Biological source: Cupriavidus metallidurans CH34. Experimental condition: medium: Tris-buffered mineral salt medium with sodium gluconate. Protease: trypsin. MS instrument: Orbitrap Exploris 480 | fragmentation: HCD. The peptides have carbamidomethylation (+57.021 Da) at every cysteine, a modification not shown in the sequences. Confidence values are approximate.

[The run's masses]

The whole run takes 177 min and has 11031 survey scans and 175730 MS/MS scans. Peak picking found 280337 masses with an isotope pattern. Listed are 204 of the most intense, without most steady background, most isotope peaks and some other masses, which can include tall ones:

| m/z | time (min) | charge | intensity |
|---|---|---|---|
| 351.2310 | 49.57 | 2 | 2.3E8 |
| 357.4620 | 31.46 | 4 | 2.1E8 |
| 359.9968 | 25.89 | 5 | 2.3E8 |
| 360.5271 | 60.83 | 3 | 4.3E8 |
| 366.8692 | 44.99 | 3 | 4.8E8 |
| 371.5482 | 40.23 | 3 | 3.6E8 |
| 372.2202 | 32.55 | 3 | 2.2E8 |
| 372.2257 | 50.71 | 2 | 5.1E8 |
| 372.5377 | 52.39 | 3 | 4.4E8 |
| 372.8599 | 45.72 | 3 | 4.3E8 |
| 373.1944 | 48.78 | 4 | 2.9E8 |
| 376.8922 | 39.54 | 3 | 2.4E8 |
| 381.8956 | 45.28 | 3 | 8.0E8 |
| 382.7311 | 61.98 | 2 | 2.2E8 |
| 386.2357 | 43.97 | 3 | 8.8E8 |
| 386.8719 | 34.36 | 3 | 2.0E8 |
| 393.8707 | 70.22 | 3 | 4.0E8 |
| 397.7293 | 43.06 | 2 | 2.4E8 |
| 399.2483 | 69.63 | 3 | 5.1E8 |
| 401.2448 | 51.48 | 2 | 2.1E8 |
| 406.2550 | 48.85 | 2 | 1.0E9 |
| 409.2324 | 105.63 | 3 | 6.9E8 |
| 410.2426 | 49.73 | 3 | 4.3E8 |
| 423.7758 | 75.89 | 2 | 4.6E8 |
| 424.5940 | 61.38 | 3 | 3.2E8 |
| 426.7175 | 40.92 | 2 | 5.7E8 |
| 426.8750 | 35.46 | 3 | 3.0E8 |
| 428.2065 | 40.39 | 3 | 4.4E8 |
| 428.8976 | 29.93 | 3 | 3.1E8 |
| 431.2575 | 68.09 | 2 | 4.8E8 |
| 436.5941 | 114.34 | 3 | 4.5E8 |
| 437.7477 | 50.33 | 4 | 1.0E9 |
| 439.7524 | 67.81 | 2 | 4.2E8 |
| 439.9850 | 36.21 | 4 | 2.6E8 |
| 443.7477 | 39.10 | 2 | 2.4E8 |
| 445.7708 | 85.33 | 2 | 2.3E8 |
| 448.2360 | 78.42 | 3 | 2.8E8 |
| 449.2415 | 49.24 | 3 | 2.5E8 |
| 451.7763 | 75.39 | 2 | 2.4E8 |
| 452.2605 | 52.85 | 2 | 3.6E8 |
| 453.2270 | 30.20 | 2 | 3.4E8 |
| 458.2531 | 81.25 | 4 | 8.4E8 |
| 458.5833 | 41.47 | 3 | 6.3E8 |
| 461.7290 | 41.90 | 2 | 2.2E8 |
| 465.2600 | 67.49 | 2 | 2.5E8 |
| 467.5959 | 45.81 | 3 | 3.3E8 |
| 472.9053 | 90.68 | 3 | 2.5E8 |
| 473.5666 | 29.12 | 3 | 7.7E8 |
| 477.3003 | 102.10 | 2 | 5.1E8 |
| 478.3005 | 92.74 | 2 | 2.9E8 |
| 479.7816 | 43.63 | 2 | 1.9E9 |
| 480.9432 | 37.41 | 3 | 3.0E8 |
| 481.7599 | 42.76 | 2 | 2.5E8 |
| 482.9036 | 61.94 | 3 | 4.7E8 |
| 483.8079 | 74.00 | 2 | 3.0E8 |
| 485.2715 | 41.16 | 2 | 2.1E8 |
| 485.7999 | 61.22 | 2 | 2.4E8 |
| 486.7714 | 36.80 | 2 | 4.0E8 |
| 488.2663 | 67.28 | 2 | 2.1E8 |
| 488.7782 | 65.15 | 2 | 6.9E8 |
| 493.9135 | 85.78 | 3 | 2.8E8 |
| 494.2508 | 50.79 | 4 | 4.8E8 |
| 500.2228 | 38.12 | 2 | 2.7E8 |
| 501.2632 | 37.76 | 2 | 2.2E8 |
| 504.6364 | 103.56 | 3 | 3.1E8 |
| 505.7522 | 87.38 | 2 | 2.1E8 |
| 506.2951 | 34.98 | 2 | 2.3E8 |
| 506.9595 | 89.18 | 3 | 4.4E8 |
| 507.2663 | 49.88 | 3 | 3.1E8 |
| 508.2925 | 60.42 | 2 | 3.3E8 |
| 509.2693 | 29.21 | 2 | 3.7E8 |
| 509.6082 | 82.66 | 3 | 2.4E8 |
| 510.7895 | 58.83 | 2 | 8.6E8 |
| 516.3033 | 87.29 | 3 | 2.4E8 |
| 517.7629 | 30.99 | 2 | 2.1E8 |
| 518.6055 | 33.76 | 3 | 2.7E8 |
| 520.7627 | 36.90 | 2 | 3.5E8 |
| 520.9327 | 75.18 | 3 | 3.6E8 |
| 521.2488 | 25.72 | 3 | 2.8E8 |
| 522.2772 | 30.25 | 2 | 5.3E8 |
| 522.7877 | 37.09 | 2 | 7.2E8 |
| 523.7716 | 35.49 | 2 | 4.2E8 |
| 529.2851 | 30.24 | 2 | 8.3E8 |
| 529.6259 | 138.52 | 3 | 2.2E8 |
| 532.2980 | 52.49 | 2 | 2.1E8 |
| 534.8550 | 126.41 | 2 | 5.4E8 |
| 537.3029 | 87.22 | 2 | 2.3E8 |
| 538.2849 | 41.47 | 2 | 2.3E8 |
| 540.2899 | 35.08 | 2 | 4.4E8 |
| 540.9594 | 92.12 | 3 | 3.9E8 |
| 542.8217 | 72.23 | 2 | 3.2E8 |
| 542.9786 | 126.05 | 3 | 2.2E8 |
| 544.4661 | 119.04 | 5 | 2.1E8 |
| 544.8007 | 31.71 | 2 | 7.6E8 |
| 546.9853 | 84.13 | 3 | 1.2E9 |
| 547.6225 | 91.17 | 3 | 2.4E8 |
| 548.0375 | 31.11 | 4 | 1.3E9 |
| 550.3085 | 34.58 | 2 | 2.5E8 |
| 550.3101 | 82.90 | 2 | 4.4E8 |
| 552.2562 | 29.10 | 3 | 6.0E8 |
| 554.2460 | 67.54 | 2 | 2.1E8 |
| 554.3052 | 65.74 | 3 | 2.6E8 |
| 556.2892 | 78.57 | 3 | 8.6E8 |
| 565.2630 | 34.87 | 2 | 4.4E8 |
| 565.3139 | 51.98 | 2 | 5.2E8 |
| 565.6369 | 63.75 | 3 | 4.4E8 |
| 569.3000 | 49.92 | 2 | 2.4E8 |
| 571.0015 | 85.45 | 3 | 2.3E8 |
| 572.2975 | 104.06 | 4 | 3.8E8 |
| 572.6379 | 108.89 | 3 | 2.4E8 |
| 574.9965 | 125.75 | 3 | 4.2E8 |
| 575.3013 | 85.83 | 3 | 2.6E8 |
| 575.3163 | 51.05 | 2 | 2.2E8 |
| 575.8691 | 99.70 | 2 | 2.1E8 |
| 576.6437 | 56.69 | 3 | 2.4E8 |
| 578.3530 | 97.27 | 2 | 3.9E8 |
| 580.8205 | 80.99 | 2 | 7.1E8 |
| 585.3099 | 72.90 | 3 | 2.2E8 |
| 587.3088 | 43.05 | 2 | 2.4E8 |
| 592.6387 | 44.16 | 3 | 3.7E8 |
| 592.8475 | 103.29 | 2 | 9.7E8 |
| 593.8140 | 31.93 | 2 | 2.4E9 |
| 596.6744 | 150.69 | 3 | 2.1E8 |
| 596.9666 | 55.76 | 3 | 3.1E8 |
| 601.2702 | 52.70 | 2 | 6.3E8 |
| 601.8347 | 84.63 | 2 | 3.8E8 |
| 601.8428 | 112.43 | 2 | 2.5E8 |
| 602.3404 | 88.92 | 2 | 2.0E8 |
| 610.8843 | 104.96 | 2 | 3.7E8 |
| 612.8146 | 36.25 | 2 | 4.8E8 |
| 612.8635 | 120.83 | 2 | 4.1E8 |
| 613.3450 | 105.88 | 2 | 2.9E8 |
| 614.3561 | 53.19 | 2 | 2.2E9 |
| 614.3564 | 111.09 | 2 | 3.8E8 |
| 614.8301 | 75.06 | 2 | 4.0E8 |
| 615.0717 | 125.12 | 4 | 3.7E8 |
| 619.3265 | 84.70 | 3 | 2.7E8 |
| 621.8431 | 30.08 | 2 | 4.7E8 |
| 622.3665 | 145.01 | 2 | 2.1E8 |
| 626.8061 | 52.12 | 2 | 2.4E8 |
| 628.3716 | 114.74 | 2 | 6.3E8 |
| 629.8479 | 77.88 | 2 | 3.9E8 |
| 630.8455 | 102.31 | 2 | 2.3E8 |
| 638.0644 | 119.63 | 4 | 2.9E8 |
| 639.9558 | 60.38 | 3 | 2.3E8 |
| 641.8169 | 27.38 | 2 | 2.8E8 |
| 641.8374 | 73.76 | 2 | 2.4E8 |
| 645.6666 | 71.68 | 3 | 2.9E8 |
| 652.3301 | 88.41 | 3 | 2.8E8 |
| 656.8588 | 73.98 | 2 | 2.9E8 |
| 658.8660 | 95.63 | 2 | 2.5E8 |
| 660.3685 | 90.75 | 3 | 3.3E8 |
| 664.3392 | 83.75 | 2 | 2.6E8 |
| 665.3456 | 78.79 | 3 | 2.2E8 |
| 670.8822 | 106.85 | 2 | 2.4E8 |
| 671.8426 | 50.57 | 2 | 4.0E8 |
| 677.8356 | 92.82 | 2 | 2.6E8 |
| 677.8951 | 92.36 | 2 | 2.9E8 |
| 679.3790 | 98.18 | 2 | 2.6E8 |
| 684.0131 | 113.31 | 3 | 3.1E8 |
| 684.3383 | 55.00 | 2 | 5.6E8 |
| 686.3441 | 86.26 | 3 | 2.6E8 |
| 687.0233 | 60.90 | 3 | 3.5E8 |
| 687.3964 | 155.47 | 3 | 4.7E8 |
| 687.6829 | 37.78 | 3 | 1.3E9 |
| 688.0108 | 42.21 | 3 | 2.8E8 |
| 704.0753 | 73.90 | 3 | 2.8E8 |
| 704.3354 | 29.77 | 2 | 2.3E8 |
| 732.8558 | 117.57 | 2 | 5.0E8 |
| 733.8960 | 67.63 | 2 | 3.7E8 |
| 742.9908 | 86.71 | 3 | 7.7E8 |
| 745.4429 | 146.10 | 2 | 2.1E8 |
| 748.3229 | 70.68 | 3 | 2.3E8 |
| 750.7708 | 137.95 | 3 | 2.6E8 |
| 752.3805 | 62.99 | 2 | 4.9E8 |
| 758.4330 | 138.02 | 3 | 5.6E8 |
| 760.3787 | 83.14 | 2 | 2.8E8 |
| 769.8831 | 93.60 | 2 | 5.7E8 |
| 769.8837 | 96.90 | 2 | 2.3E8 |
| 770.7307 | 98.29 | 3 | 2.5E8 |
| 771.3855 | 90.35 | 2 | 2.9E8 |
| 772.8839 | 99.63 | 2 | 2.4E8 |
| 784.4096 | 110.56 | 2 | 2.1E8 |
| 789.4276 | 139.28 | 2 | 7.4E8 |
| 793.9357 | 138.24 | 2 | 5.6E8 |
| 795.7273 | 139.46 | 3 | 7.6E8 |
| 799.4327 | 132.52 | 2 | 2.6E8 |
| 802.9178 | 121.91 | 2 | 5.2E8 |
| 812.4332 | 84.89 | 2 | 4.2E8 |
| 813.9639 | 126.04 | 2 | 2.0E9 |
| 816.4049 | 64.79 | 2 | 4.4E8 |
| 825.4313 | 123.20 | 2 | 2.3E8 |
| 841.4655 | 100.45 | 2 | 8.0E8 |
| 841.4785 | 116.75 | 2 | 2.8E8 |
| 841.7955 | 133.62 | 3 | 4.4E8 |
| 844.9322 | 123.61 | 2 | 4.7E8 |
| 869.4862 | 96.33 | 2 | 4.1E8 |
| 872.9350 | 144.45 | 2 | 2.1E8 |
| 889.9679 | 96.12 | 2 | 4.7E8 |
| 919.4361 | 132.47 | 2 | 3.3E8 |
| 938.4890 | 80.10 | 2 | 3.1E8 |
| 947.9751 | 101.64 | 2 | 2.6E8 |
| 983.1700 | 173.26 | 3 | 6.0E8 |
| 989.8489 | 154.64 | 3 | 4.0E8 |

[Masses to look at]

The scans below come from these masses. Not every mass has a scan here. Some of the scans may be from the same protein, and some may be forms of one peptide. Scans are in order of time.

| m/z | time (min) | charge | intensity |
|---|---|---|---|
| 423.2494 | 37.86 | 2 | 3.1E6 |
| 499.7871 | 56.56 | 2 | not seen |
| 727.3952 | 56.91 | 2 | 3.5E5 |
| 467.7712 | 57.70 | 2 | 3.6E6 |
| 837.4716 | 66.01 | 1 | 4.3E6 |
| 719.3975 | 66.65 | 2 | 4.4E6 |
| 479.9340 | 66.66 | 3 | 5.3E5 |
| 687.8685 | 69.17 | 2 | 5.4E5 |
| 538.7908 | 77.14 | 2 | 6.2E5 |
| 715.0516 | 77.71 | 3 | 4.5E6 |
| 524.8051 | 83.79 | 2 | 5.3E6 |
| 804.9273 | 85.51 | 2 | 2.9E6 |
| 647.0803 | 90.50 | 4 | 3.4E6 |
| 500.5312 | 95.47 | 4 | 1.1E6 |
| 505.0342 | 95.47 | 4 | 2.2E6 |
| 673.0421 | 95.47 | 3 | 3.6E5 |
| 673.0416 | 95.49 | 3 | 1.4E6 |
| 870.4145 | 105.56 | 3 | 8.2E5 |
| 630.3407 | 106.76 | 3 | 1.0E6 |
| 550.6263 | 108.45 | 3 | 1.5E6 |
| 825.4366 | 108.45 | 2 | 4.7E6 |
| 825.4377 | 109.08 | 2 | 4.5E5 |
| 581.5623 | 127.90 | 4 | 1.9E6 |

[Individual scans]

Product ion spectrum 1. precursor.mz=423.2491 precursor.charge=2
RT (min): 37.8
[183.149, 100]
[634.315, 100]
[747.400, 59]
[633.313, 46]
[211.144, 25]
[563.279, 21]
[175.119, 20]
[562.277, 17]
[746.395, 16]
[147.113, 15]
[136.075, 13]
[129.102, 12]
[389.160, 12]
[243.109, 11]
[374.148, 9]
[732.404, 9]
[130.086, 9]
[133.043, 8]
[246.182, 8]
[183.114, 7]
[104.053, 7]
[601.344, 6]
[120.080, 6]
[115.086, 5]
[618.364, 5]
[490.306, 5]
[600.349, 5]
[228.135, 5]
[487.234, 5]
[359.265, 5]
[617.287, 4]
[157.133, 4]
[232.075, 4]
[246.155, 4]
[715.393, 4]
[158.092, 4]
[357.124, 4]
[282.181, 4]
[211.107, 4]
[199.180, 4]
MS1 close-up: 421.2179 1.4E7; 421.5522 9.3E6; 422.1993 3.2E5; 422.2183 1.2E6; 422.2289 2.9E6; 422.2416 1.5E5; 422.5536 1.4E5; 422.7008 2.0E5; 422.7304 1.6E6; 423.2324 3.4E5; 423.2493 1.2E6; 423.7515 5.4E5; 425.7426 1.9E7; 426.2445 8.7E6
Top candidate: LNQMLVK
Certainty: good, 90%
From: Extra-cytoplasmic solute receptor (bug, Q1LAT5)
Explained peaks:
- 104.05: Imm-M
- 129.10: y1-18
- 130.09: y1-17
- 147.11: y1
- 211.11: b2-17
- 228.14: b2
- 246.18: y2
- 359.27: y3
- 487.23: b4
- 490.31: y4
- 618.36: y5
- 732.40: y6

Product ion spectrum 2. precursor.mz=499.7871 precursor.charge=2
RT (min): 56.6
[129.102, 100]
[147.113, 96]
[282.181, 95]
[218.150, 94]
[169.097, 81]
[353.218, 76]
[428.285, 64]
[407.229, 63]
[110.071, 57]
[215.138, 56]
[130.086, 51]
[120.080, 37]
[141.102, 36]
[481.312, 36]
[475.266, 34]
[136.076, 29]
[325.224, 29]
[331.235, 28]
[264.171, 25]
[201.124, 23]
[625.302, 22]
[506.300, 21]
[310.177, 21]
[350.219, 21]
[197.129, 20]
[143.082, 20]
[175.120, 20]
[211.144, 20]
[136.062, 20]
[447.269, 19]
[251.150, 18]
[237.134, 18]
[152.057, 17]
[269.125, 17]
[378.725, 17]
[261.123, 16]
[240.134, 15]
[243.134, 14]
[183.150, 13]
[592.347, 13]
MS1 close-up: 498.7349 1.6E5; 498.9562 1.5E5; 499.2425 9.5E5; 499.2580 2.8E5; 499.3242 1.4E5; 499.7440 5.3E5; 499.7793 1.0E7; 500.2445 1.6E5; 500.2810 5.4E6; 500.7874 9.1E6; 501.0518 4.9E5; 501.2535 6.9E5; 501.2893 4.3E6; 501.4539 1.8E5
Top candidate: ELLHVPYK
Certainty: firm, 99%
From: Extra-cytoplasmic solute receptor (bug, Q1LAT5)
Explained peaks:
- 110.07: Imm-H
- 129.10: y1-18
- 130.09: y1-17
- 136.08: Imm-Y
- 147.11: y1
- 215.14: a2
- 243.13: b2
- 310.18: y2
- 350.22: LHV internal
- 378.73: y6^2
- 407.23: y3
- 447.27: LHVP internal
- 475.27: b4-18
- 506.30: y4
- 592.35: b5

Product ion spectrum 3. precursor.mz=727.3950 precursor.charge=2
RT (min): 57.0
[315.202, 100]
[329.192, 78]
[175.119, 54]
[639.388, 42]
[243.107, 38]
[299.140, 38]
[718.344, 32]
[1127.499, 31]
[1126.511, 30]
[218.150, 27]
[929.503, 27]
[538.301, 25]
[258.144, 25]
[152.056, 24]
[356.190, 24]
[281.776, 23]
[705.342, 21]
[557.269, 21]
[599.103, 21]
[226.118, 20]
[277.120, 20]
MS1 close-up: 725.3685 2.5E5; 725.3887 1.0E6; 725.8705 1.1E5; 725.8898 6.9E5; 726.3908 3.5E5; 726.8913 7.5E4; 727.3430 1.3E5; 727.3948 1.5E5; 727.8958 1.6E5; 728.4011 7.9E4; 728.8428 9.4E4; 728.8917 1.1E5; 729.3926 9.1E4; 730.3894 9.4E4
Top candidate: GGQIM[Oxidation]VVNPQVPAK
Certainty: good, 90%
From: Extra-cytoplasmic solute receptor (bug, Q1LAT5)
Explained peaks:
- 218.15: y2
- 243.11: b3
- 315.20: y3
- 356.19: b4
- 538.30: b6-64
- 639.39: y6

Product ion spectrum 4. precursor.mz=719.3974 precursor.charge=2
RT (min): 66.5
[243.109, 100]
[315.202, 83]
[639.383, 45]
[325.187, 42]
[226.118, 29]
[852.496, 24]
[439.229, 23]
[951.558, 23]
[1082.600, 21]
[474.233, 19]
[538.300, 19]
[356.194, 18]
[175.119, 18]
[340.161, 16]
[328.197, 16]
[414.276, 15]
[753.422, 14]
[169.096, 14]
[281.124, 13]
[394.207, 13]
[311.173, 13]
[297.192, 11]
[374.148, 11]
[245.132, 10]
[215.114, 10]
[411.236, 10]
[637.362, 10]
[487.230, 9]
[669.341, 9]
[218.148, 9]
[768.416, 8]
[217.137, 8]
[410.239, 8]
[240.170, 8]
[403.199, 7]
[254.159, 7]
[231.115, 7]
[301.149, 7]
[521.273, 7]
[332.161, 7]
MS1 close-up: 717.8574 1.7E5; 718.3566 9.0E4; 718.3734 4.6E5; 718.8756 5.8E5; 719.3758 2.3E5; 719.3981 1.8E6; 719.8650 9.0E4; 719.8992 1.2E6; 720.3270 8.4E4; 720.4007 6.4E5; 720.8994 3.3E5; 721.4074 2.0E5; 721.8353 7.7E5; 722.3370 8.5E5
Against scan 3, the neutral mass is about 16.00 Da lighter. Recurring here: scan 3's b3, b4, y2, y3 and y6.
Top candidate: GGQIMVVNPQVPAK
Certainty: firm, 99%
From: Extra-cytoplasmic solute receptor (bug, Q1LAT5)
Explained peaks:
- 169.10: PA internal
- 215.11: a3
- 217.14: IM-28 internal
- 218.15: y2
- 226.12: PQ internal
- 231.12: MV internal
- 243.11: b3
- 245.13: IM internal
- 297.19: y3-18
- 311.17: VNP internal
- 315.20: y3
- 325.19: PQV internal
- 328.20: a4
- 340.16: NPQ internal
- 356.19: b4
- 410.24: VVNP internal
- 414.28: y4
- 439.23: VNPQ internal
- 487.23: b5
- 639.38: y6
- 753.42: y7
- 852.50: y8
- 951.56: y9
- 1082.60: y10

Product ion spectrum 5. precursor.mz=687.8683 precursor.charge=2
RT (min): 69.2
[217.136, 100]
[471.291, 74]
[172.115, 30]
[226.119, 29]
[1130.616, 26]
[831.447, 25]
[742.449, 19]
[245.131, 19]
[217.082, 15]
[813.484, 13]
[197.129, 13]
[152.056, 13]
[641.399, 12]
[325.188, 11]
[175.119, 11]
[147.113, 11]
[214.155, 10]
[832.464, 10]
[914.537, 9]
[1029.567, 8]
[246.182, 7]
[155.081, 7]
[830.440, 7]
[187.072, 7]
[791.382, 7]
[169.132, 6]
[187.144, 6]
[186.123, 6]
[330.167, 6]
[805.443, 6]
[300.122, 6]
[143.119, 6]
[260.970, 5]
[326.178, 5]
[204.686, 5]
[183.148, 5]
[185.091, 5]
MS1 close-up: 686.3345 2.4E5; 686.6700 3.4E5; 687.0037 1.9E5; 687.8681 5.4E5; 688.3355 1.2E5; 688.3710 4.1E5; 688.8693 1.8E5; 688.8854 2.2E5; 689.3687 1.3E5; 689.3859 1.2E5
Top candidate: MITDTATGLPQVK
Certainty: firm, 99%
From: Extra-cytoplasmic solute receptor (bug, Q1LAT5)
Explained peaks:
- 147.11: y1
- 217.08: TD internal
- 217.14: a2
- 226.12: PQ internal
- 245.13: b2
- 246.18: y2
- 325.19: PQV internal
- 330.17: ITD internal
- 471.29: y4
- 641.40: y6
- 742.45: y7
- 813.48: y8
- 914.54: y9
- 1029.57: y10
- 1130.62: y11

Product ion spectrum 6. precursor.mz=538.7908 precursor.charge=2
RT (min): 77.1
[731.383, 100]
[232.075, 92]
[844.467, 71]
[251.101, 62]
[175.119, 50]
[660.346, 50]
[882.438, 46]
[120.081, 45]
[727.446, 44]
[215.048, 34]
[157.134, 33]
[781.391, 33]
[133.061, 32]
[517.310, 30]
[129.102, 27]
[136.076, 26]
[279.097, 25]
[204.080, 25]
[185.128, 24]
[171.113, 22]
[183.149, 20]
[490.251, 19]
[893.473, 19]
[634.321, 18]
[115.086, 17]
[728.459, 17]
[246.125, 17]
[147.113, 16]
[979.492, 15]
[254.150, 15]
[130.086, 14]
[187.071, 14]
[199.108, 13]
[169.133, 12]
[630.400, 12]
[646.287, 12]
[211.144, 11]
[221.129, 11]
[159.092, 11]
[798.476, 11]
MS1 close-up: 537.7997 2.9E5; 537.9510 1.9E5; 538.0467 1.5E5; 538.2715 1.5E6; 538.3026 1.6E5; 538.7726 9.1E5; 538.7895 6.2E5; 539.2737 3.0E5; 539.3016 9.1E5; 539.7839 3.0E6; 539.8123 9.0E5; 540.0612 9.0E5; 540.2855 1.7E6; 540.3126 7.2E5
Top candidate: DYAPLTALGR
Certainty: firm, 99%
From: Extra-cytoplasmic solute receptor (bug, Q1LAT5)
Explained peaks:
- 136.08: Imm-Y
- 175.12: y1
- 251.10: a2
- 279.10: b2
- 517.31: y5
- 630.40: y6
- 727.45: y7
- 798.48: y8

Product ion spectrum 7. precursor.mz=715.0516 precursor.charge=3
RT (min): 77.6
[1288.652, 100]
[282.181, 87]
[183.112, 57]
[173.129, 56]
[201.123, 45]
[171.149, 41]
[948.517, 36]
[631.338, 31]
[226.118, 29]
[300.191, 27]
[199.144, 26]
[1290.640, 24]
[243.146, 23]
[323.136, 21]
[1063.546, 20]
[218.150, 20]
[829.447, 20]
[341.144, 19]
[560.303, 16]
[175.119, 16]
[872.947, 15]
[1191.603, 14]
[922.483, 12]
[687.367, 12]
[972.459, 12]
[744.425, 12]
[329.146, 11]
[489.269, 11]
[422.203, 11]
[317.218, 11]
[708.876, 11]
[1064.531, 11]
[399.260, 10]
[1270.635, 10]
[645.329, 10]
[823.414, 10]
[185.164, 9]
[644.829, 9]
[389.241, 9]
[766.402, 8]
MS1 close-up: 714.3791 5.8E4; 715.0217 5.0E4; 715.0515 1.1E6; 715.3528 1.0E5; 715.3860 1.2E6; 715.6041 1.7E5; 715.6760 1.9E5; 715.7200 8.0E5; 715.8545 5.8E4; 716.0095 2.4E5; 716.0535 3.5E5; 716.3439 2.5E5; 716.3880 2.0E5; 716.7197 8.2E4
Top candidate: VTVVVDNKPGAN[Deamidated]GFIAAGDVAK
Certainty: firm, 99%
From: Extra-cytoplasmic solute receptor (bug, Q1LAT5)
Explained peaks:
- 171.15: VV-28 internal
- 173.13: a2
- 183.11: b2-18
- 199.14: VV internal
- 201.12: b2
- 218.15: y2
- 226.12: PGA internal
- 243.15: NK internal
- 282.18: b3-18
- 300.19: b3
- 317.22: y3
- 329.15: VDN internal
- 341.14: PGAN[Deamidated] internal
- 399.26: b4
- 489.27: y5
- 560.30: y6
- 631.34: y7
- 644.83: y14^2
- 645.33: y14^2 iso1
- 708.88: y15^2
- 744.43: y8
- 823.41: y17^2
- 872.95: y18^2
- 922.48: y19^2
- 948.52: y10
- 1063.55: y11
- 1191.60: y13
- 1270.64: y14-18
- 1288.65: y14

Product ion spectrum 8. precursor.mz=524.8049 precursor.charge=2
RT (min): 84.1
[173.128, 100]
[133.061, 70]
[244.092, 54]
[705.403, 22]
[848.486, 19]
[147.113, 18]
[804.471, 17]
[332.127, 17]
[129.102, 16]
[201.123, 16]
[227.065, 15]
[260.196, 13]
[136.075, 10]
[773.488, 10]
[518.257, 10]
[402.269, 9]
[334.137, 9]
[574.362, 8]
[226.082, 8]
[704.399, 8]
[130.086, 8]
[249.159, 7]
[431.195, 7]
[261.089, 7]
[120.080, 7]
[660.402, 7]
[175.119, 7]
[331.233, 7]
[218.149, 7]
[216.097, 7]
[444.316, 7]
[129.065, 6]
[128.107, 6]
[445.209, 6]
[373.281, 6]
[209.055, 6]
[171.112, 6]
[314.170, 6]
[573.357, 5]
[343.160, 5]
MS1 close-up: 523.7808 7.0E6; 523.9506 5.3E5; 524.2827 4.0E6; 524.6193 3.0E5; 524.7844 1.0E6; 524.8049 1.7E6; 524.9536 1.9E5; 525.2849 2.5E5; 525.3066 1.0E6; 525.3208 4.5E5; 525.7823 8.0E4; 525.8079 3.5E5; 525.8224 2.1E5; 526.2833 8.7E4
Top candidate: TVGEFIALAK
Certainty: firm, 99%
From: Extra-cytoplasmic solute receptor (bug, Q1LAT5)
Explained peaks:
- 120.08: Imm-F
- 129.10: y1-18
- 130.09: y1-17
- 147.11: y1
- 173.13: a2
- 201.12: b2
- 218.15: y2
- 331.23: y3
- 334.14: GEF internal
- 402.27: y4
- 848.49: y8
Likely interfering peptide: DQVMEALLK, charge 2, m/z 523.78; its peaks: b2 244.09, y2 260.20, b3 343.16, y3 373.28, y4 444.32, y5 573.36, y6 704.40

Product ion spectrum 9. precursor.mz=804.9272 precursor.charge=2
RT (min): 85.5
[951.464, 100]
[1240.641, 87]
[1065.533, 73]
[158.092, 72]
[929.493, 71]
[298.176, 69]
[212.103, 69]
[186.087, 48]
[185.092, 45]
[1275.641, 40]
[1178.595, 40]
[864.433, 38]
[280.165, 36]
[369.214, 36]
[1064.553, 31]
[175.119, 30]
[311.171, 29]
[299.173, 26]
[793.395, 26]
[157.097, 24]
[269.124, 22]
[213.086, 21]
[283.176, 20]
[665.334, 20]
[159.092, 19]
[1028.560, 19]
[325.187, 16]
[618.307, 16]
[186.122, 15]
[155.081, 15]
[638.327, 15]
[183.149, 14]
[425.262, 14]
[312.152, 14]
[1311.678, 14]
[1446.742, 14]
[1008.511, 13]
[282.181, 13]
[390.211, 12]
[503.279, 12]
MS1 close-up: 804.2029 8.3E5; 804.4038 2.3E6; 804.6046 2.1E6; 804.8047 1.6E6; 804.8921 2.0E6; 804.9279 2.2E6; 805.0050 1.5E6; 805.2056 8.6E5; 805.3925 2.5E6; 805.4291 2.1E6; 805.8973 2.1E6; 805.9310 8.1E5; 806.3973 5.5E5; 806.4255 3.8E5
Top candidate: SPLAPDVPTIDEAGVK
Certainty: good, 90%
From: Extra-cytoplasmic solute receptor (bug, Q1LAT5)
Explained peaks:
- 157.10: a2
- 185.09: b2
- 280.17: b3-18
- 282.18: PLA internal
- 298.18: b3
- 369.21: b4
- 503.28: y5
- 618.31: y6
- 929.49: y9
- 1028.56: y10
- 1240.64: y12
- 1311.68: y13
Likely interfering peptide: ADFPNLSAQFQSGAR, charge 2, m/z 804.89; its peaks: y1 175.12, y4 390.21, y6 665.33, y7 793.40, y8 864.43, y9 951.46, y10 1064.55, y11 1178.60, y12 1275.64

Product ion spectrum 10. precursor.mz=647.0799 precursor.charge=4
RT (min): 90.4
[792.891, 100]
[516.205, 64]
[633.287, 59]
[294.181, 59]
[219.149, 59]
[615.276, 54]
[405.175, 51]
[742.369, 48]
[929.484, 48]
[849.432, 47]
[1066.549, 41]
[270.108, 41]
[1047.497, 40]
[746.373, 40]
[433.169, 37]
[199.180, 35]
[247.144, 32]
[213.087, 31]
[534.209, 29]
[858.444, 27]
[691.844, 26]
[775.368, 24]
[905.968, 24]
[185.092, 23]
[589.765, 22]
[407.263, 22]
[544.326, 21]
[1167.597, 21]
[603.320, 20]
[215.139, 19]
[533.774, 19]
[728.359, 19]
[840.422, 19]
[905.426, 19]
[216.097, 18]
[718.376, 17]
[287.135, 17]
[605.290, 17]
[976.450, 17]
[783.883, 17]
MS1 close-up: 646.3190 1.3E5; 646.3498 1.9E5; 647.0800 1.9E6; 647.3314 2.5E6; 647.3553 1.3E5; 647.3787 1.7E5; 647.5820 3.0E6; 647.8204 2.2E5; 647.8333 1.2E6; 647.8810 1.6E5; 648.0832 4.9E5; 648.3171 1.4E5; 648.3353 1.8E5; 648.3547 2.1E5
Top candidate: AAPDGYTVLITTNTTHAANEHLFK
Certainty: firm, 99%
From: Extra-cytoplasmic solute receptor (bug, Q1LAT5)
Explained peaks:
- 185.09: PD-28 internal
- 213.09: PD internal
- 215.14: IT internal
- 216.10: TN internal
- 270.11: PDG internal
- 294.18: y2
- 407.26: y3
- 433.17: PDGY internal
- 533.77: y9^2
- 544.33: y4
- 633.29: PDGYTV internal
- 691.84: y12^2
- 742.37: y13^2
- 775.37: b8
- 783.88: y14-18^2
- 792.89: y14^2
- 840.42: y7-18
- 849.43: y15^2
- 858.44: y7
- 905.97: y16^2
- 929.48: y8
- 1066.55: y9
- 1167.60: y10

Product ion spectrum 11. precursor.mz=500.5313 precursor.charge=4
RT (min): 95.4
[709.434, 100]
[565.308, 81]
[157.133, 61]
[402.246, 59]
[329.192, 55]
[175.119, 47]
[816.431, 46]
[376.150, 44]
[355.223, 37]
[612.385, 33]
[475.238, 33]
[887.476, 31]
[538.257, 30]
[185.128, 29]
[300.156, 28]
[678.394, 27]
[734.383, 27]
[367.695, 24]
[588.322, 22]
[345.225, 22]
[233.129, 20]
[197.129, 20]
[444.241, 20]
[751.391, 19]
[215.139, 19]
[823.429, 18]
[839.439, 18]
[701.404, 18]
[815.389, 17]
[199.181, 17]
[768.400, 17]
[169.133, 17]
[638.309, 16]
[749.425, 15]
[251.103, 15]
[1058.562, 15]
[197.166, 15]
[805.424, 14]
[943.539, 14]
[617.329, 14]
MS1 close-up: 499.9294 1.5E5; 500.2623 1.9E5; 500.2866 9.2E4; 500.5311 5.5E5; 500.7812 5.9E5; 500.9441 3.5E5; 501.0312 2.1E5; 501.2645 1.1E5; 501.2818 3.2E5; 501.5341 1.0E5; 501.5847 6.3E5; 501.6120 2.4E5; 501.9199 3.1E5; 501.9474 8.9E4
Top candidate: KLPYDPVKDYAPLT[Dehydrated]ALGR
Certainty: tentative, 40%
From: Extra-cytoplasmic solute receptor (bug, Q1LAT5), if the peptide is right
Explained peaks:
- 175.12: y1
- 345.23: y3
- 355.22: y7^2
- 376.15: PYD internal
- 612.39: y6
- 617.33: b5
- 709.43: y7
- 943.54: y9
- 1058.56: y10

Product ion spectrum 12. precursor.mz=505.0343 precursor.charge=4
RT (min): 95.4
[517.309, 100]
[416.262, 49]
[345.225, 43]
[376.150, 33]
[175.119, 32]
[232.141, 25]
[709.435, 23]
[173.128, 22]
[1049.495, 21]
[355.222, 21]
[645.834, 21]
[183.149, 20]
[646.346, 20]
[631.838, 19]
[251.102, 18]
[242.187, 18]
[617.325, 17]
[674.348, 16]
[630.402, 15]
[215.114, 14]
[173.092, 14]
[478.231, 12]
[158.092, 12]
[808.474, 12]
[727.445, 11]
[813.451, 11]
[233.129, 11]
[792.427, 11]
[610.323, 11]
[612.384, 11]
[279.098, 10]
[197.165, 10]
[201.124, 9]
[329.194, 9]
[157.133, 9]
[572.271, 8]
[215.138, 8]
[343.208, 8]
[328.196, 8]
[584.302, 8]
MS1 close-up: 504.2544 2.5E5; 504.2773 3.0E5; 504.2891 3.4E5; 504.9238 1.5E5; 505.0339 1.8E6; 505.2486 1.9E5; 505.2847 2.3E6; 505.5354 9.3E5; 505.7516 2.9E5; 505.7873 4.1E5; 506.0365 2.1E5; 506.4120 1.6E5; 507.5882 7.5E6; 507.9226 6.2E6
Against scan 6, the neutral mass is about 940.54 Da heavier. Shared peaks include scan 6's y1, y5 and y7.
Top candidate: KLPYDPVKDYAPLTALGR
Certainty: firm, 99%
From: Extra-cytoplasmic solute receptor (bug, Q1LAT5)
Explained peaks:
- 158.09: y1-17
- 173.09: TA internal
- 175.12: y1
- 215.11: y2-17
- 215.14: LT internal
- 232.14: y2
- 242.19: b2
- 251.10: YD-28 internal
- 279.10: YD internal
- 328.20: y3-17
- 345.23: y3
- 355.22: y7-18^2
- 376.15: PYD internal
- 416.26: y4
- 478.23: KDYA internal
- 517.31: y5
- 572.27: PYDPV internal
- 610.32: b10^2
- 612.38: y6-18
- 617.33: b5
- 645.83: b11^2
- 674.35: PVKDYA internal
- 709.44: y7-18
- 727.45: y7
- 792.43: b14-18^2
- 813.45: b7

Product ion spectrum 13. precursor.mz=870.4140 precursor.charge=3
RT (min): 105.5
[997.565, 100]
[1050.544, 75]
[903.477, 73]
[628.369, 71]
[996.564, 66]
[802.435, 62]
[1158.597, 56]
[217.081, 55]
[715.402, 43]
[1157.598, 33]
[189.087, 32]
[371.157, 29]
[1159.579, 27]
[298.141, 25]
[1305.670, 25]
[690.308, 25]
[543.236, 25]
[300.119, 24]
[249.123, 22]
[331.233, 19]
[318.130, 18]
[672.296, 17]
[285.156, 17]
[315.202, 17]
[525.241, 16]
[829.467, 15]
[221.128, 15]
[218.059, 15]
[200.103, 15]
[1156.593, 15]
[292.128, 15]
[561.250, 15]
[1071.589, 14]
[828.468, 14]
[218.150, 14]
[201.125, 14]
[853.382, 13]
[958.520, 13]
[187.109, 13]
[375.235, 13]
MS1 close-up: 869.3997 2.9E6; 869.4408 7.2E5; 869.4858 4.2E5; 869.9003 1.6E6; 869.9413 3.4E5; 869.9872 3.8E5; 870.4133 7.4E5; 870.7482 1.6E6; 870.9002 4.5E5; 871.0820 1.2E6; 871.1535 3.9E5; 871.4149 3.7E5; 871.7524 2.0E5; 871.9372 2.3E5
Top candidate: SETAATFYQSTGTDVFTSSPAELAK
Certainty: good, 90%
From: Extra-cytoplasmic solute receptor (bug, Q1LAT5)
Explained peaks:
- 189.09: a2
- 201.13: y2-17
- 217.08: b2
- 218.15: y2
- 221.13: TF-28 internal
- 249.12: TF internal
- 292.13: YQ internal
- 298.14: PAE internal
- 300.12: b3-18
- 318.13: b3
- 331.23: y3
- 371.16: b4-18
- 543.24: b6-18
- 561.25: b6
- 628.37: y6
- 690.31: b7-18
- 715.40: y7
- 802.44: y8
- 853.38: b8-18
- 903.48: y9
- 1050.54: y10
Likely interfering peptide: GCDTFCPAGPWLVTR, charge 2, m/z 868.90; its peaks: b2 218.06, y3 375.24, y7 828.47, y9 996.56, y10 1156.59

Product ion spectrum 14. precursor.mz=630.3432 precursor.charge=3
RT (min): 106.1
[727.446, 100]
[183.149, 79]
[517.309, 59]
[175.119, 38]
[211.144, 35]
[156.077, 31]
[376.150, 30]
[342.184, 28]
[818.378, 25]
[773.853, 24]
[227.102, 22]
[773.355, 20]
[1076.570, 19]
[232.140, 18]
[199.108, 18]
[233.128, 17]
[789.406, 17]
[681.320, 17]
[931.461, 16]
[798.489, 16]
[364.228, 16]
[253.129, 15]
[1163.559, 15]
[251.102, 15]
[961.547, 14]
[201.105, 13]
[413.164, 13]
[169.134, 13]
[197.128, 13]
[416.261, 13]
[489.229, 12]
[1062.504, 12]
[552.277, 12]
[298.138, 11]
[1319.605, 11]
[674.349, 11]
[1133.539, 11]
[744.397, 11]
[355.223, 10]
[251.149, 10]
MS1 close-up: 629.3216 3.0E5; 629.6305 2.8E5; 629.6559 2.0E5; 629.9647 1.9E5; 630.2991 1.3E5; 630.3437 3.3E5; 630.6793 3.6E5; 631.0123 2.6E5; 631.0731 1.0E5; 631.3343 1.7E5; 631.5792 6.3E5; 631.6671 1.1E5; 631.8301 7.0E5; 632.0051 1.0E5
Relative to scan 12, this peptide measures about 128.10 Da lighter. Shared peaks include that scan's y1, y2, y4, y5 and y7. Moved by the same mass: scan 12's b5 to 489.23 (b4 here).
Top candidate: LPYDPVKDYAPLTALGR
Certainty: firm, 99%
From: Extra-cytoplasmic solute receptor (bug, Q1LAT5)
Explained peaks:
- 169.13: PV-28 internal
- 175.12: y1
- 183.15: a2
- 197.13: PV internal
- 211.14: b2
- 232.14: y2
- 355.22: y7-18^2
- 364.23: y7^2
- 376.15: PYD internal
- 416.26: y4
- 489.23: b4
- 517.31: y5
- 674.35: PVKDYA internal
- 727.45: y7
- 798.49: y8
- 961.55: y9
- 1076.57: y10
Likely interfering peptide: MPLPEADAMLHETFER, charge 3, m/z 629.63; its peaks: b3 342.18, y4 552.28, y5 681.32, y6 818.38, y7 931.46, y8 1062.50, y9 1133.54, y11 1319.61

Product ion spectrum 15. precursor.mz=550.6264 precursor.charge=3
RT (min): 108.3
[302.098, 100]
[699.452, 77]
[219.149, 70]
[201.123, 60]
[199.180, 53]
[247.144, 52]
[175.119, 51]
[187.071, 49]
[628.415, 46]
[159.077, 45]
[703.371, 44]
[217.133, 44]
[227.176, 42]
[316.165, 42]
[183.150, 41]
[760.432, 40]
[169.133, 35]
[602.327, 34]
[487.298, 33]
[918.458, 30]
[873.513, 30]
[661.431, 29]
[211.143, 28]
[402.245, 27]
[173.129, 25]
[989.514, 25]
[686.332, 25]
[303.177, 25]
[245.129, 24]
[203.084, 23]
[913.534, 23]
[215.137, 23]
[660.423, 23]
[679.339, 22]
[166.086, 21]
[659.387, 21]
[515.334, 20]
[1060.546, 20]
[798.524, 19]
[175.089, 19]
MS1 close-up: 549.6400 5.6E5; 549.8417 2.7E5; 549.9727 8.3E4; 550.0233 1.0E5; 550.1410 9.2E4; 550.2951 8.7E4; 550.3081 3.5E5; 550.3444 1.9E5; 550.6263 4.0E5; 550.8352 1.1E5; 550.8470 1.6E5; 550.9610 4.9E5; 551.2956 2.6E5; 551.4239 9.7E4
Top candidate: FVVPFAAGSATDQLAR
Certainty: firm, 99%
From: Extra-cytoplasmic solute receptor (bug, Q1LAT5)
Explained peaks:
- 175.12: y1
- 219.15: a2
- 247.14: b2
- 316.17: PFA internal
- 487.30: y4
- 602.33: y5
- 703.37: y6
- 918.46: y9
- 989.51: y10
- 1060.55: y11

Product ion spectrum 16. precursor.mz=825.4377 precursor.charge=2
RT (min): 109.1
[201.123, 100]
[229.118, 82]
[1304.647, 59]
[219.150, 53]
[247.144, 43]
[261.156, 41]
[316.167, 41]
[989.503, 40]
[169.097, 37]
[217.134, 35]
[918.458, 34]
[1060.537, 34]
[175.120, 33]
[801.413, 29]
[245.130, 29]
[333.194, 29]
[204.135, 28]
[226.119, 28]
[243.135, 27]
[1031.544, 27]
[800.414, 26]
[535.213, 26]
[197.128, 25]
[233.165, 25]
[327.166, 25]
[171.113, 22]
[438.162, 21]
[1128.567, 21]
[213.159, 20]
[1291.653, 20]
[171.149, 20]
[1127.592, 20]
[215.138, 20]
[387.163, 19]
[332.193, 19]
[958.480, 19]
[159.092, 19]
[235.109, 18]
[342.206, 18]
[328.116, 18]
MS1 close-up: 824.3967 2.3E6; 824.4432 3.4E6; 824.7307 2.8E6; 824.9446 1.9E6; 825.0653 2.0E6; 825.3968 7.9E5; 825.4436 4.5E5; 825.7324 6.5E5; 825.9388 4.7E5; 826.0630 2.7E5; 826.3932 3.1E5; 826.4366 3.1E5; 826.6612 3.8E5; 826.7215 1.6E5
Same neutral mass as scan 15, at another charge. The peaks in common include that scan's b2, y1, y9, y10 and y11.
Top candidate: FVVPFAAGSATDQLAR
Certainty: good, 90%
From: Extra-cytoplasmic solute receptor (bug, Q1LAT5)
Explained peaks:
- 175.12: y1
- 219.15: a2
- 247.14: b2
- 316.17: PFA internal
- 918.46: y9
- 989.50: y10
- 1060.54: y11
- 1291.65: b13
- 1304.65: y13

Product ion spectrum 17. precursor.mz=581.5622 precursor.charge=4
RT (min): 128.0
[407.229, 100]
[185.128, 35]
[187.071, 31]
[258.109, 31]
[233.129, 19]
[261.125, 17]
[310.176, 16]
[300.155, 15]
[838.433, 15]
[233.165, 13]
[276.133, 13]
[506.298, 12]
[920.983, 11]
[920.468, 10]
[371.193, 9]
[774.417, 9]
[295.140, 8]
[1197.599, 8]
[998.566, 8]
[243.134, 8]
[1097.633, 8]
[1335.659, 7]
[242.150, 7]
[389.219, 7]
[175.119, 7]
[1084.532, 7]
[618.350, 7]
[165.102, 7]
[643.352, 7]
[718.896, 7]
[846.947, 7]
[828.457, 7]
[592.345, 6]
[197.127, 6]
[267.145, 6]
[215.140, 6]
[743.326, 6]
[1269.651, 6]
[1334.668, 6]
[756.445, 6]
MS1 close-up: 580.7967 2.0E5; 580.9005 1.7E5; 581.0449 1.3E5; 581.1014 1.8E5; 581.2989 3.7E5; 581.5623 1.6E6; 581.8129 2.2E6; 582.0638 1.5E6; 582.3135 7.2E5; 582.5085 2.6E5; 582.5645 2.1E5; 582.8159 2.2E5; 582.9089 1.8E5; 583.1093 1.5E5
Compared with scan 2, this peptide measures about 1324.66 Da heavier. Recurring here: scan 2's y2, y3 and y4.
Top candidate: IAGELFQQMAHVELLHVPYK
Certainty: firm, 99%
From: Extra-cytoplasmic solute receptor (bug, Q1LAT5)
Explained peaks:
- 185.13: b2
- 187.07: GE internal
- 197.13: VP internal
- 215.14: EL-28 internal
- 233.13: PY-28 internal
- 242.15: b3
- 243.13: EL internal
- 258.11: AGE internal
- 261.13: PY internal
- 276.13: FQ internal
- 300.16: GEL internal
- 310.18: y2
- 371.19: b4
- 389.22: y3-18
- 407.23: y3
- 506.30: y4
- 643.35: y5
- 718.90: y12^2
- 756.45: y6
- 838.43: y14-17^2
- 846.95: y14^2
- 998.57: y8
- 1097.63: y9

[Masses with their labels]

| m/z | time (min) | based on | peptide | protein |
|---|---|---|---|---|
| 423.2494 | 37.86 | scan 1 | LNQMLVK | bug |
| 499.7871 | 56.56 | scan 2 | ELLHVPYK | bug |
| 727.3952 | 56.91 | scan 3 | GGQIM[Oxidation]VVNPQVPAK | bug |
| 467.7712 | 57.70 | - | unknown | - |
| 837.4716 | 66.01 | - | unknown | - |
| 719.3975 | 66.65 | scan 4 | GGQIMVVNPQVPAK | bug |
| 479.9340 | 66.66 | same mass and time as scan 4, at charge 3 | GGQIMVVNPQVPAK | bug |
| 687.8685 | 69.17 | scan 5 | MITDTATGLPQVK | bug |
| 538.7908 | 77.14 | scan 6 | DYAPLTALGR | bug |
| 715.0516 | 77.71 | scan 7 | VTVVVDNKPGAN[Deamidated]GFIAAGDVAK | bug |
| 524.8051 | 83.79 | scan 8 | TVGEFIALAK | bug |
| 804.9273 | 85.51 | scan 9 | SPLAPDVPTIDEAGVK | bug |
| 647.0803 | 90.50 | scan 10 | AAPDGYTVLITTNTTHAANEHLFK | bug |
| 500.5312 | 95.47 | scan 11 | KLPYDPVKDYAPLT[Dehydrated]ALGR (only a guess) | bug, if the peptide is right |
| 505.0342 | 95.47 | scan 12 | KLPYDPVKDYAPLTALGR | bug |
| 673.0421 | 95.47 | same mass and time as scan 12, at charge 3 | KLPYDPVKDYAPLTALGR | bug |
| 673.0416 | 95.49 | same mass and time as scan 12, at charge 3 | KLPYDPVKDYAPLTALGR | bug |
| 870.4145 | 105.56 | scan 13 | SETAATFYQSTGTDVFTSSPAELAK | bug |
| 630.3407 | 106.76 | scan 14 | LPYDPVKDYAPLTALGR | bug |
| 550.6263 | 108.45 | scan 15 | FVVPFAAGSATDQLAR | bug |
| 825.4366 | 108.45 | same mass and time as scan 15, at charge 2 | FVVPFAAGSATDQLAR | bug |
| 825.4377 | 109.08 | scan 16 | FVVPFAAGSATDQLAR | bug |
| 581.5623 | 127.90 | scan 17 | IAGELFQQMAHVELLHVPYK | bug |

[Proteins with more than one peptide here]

- Scans 1, 2, 3, 4, 5, 6, 7, 8, 9, 10, 12, 13, 14, 15, 16 and 17: 14 peptides of Extra-cytoplasmic solute receptor (bug, Q1LAT5). These scans cover residues 40-55, 67-154, 171-190, 207-219, 234-249, 273-279 and 283-307 of its 328 residues. Scan 11 may belong here too.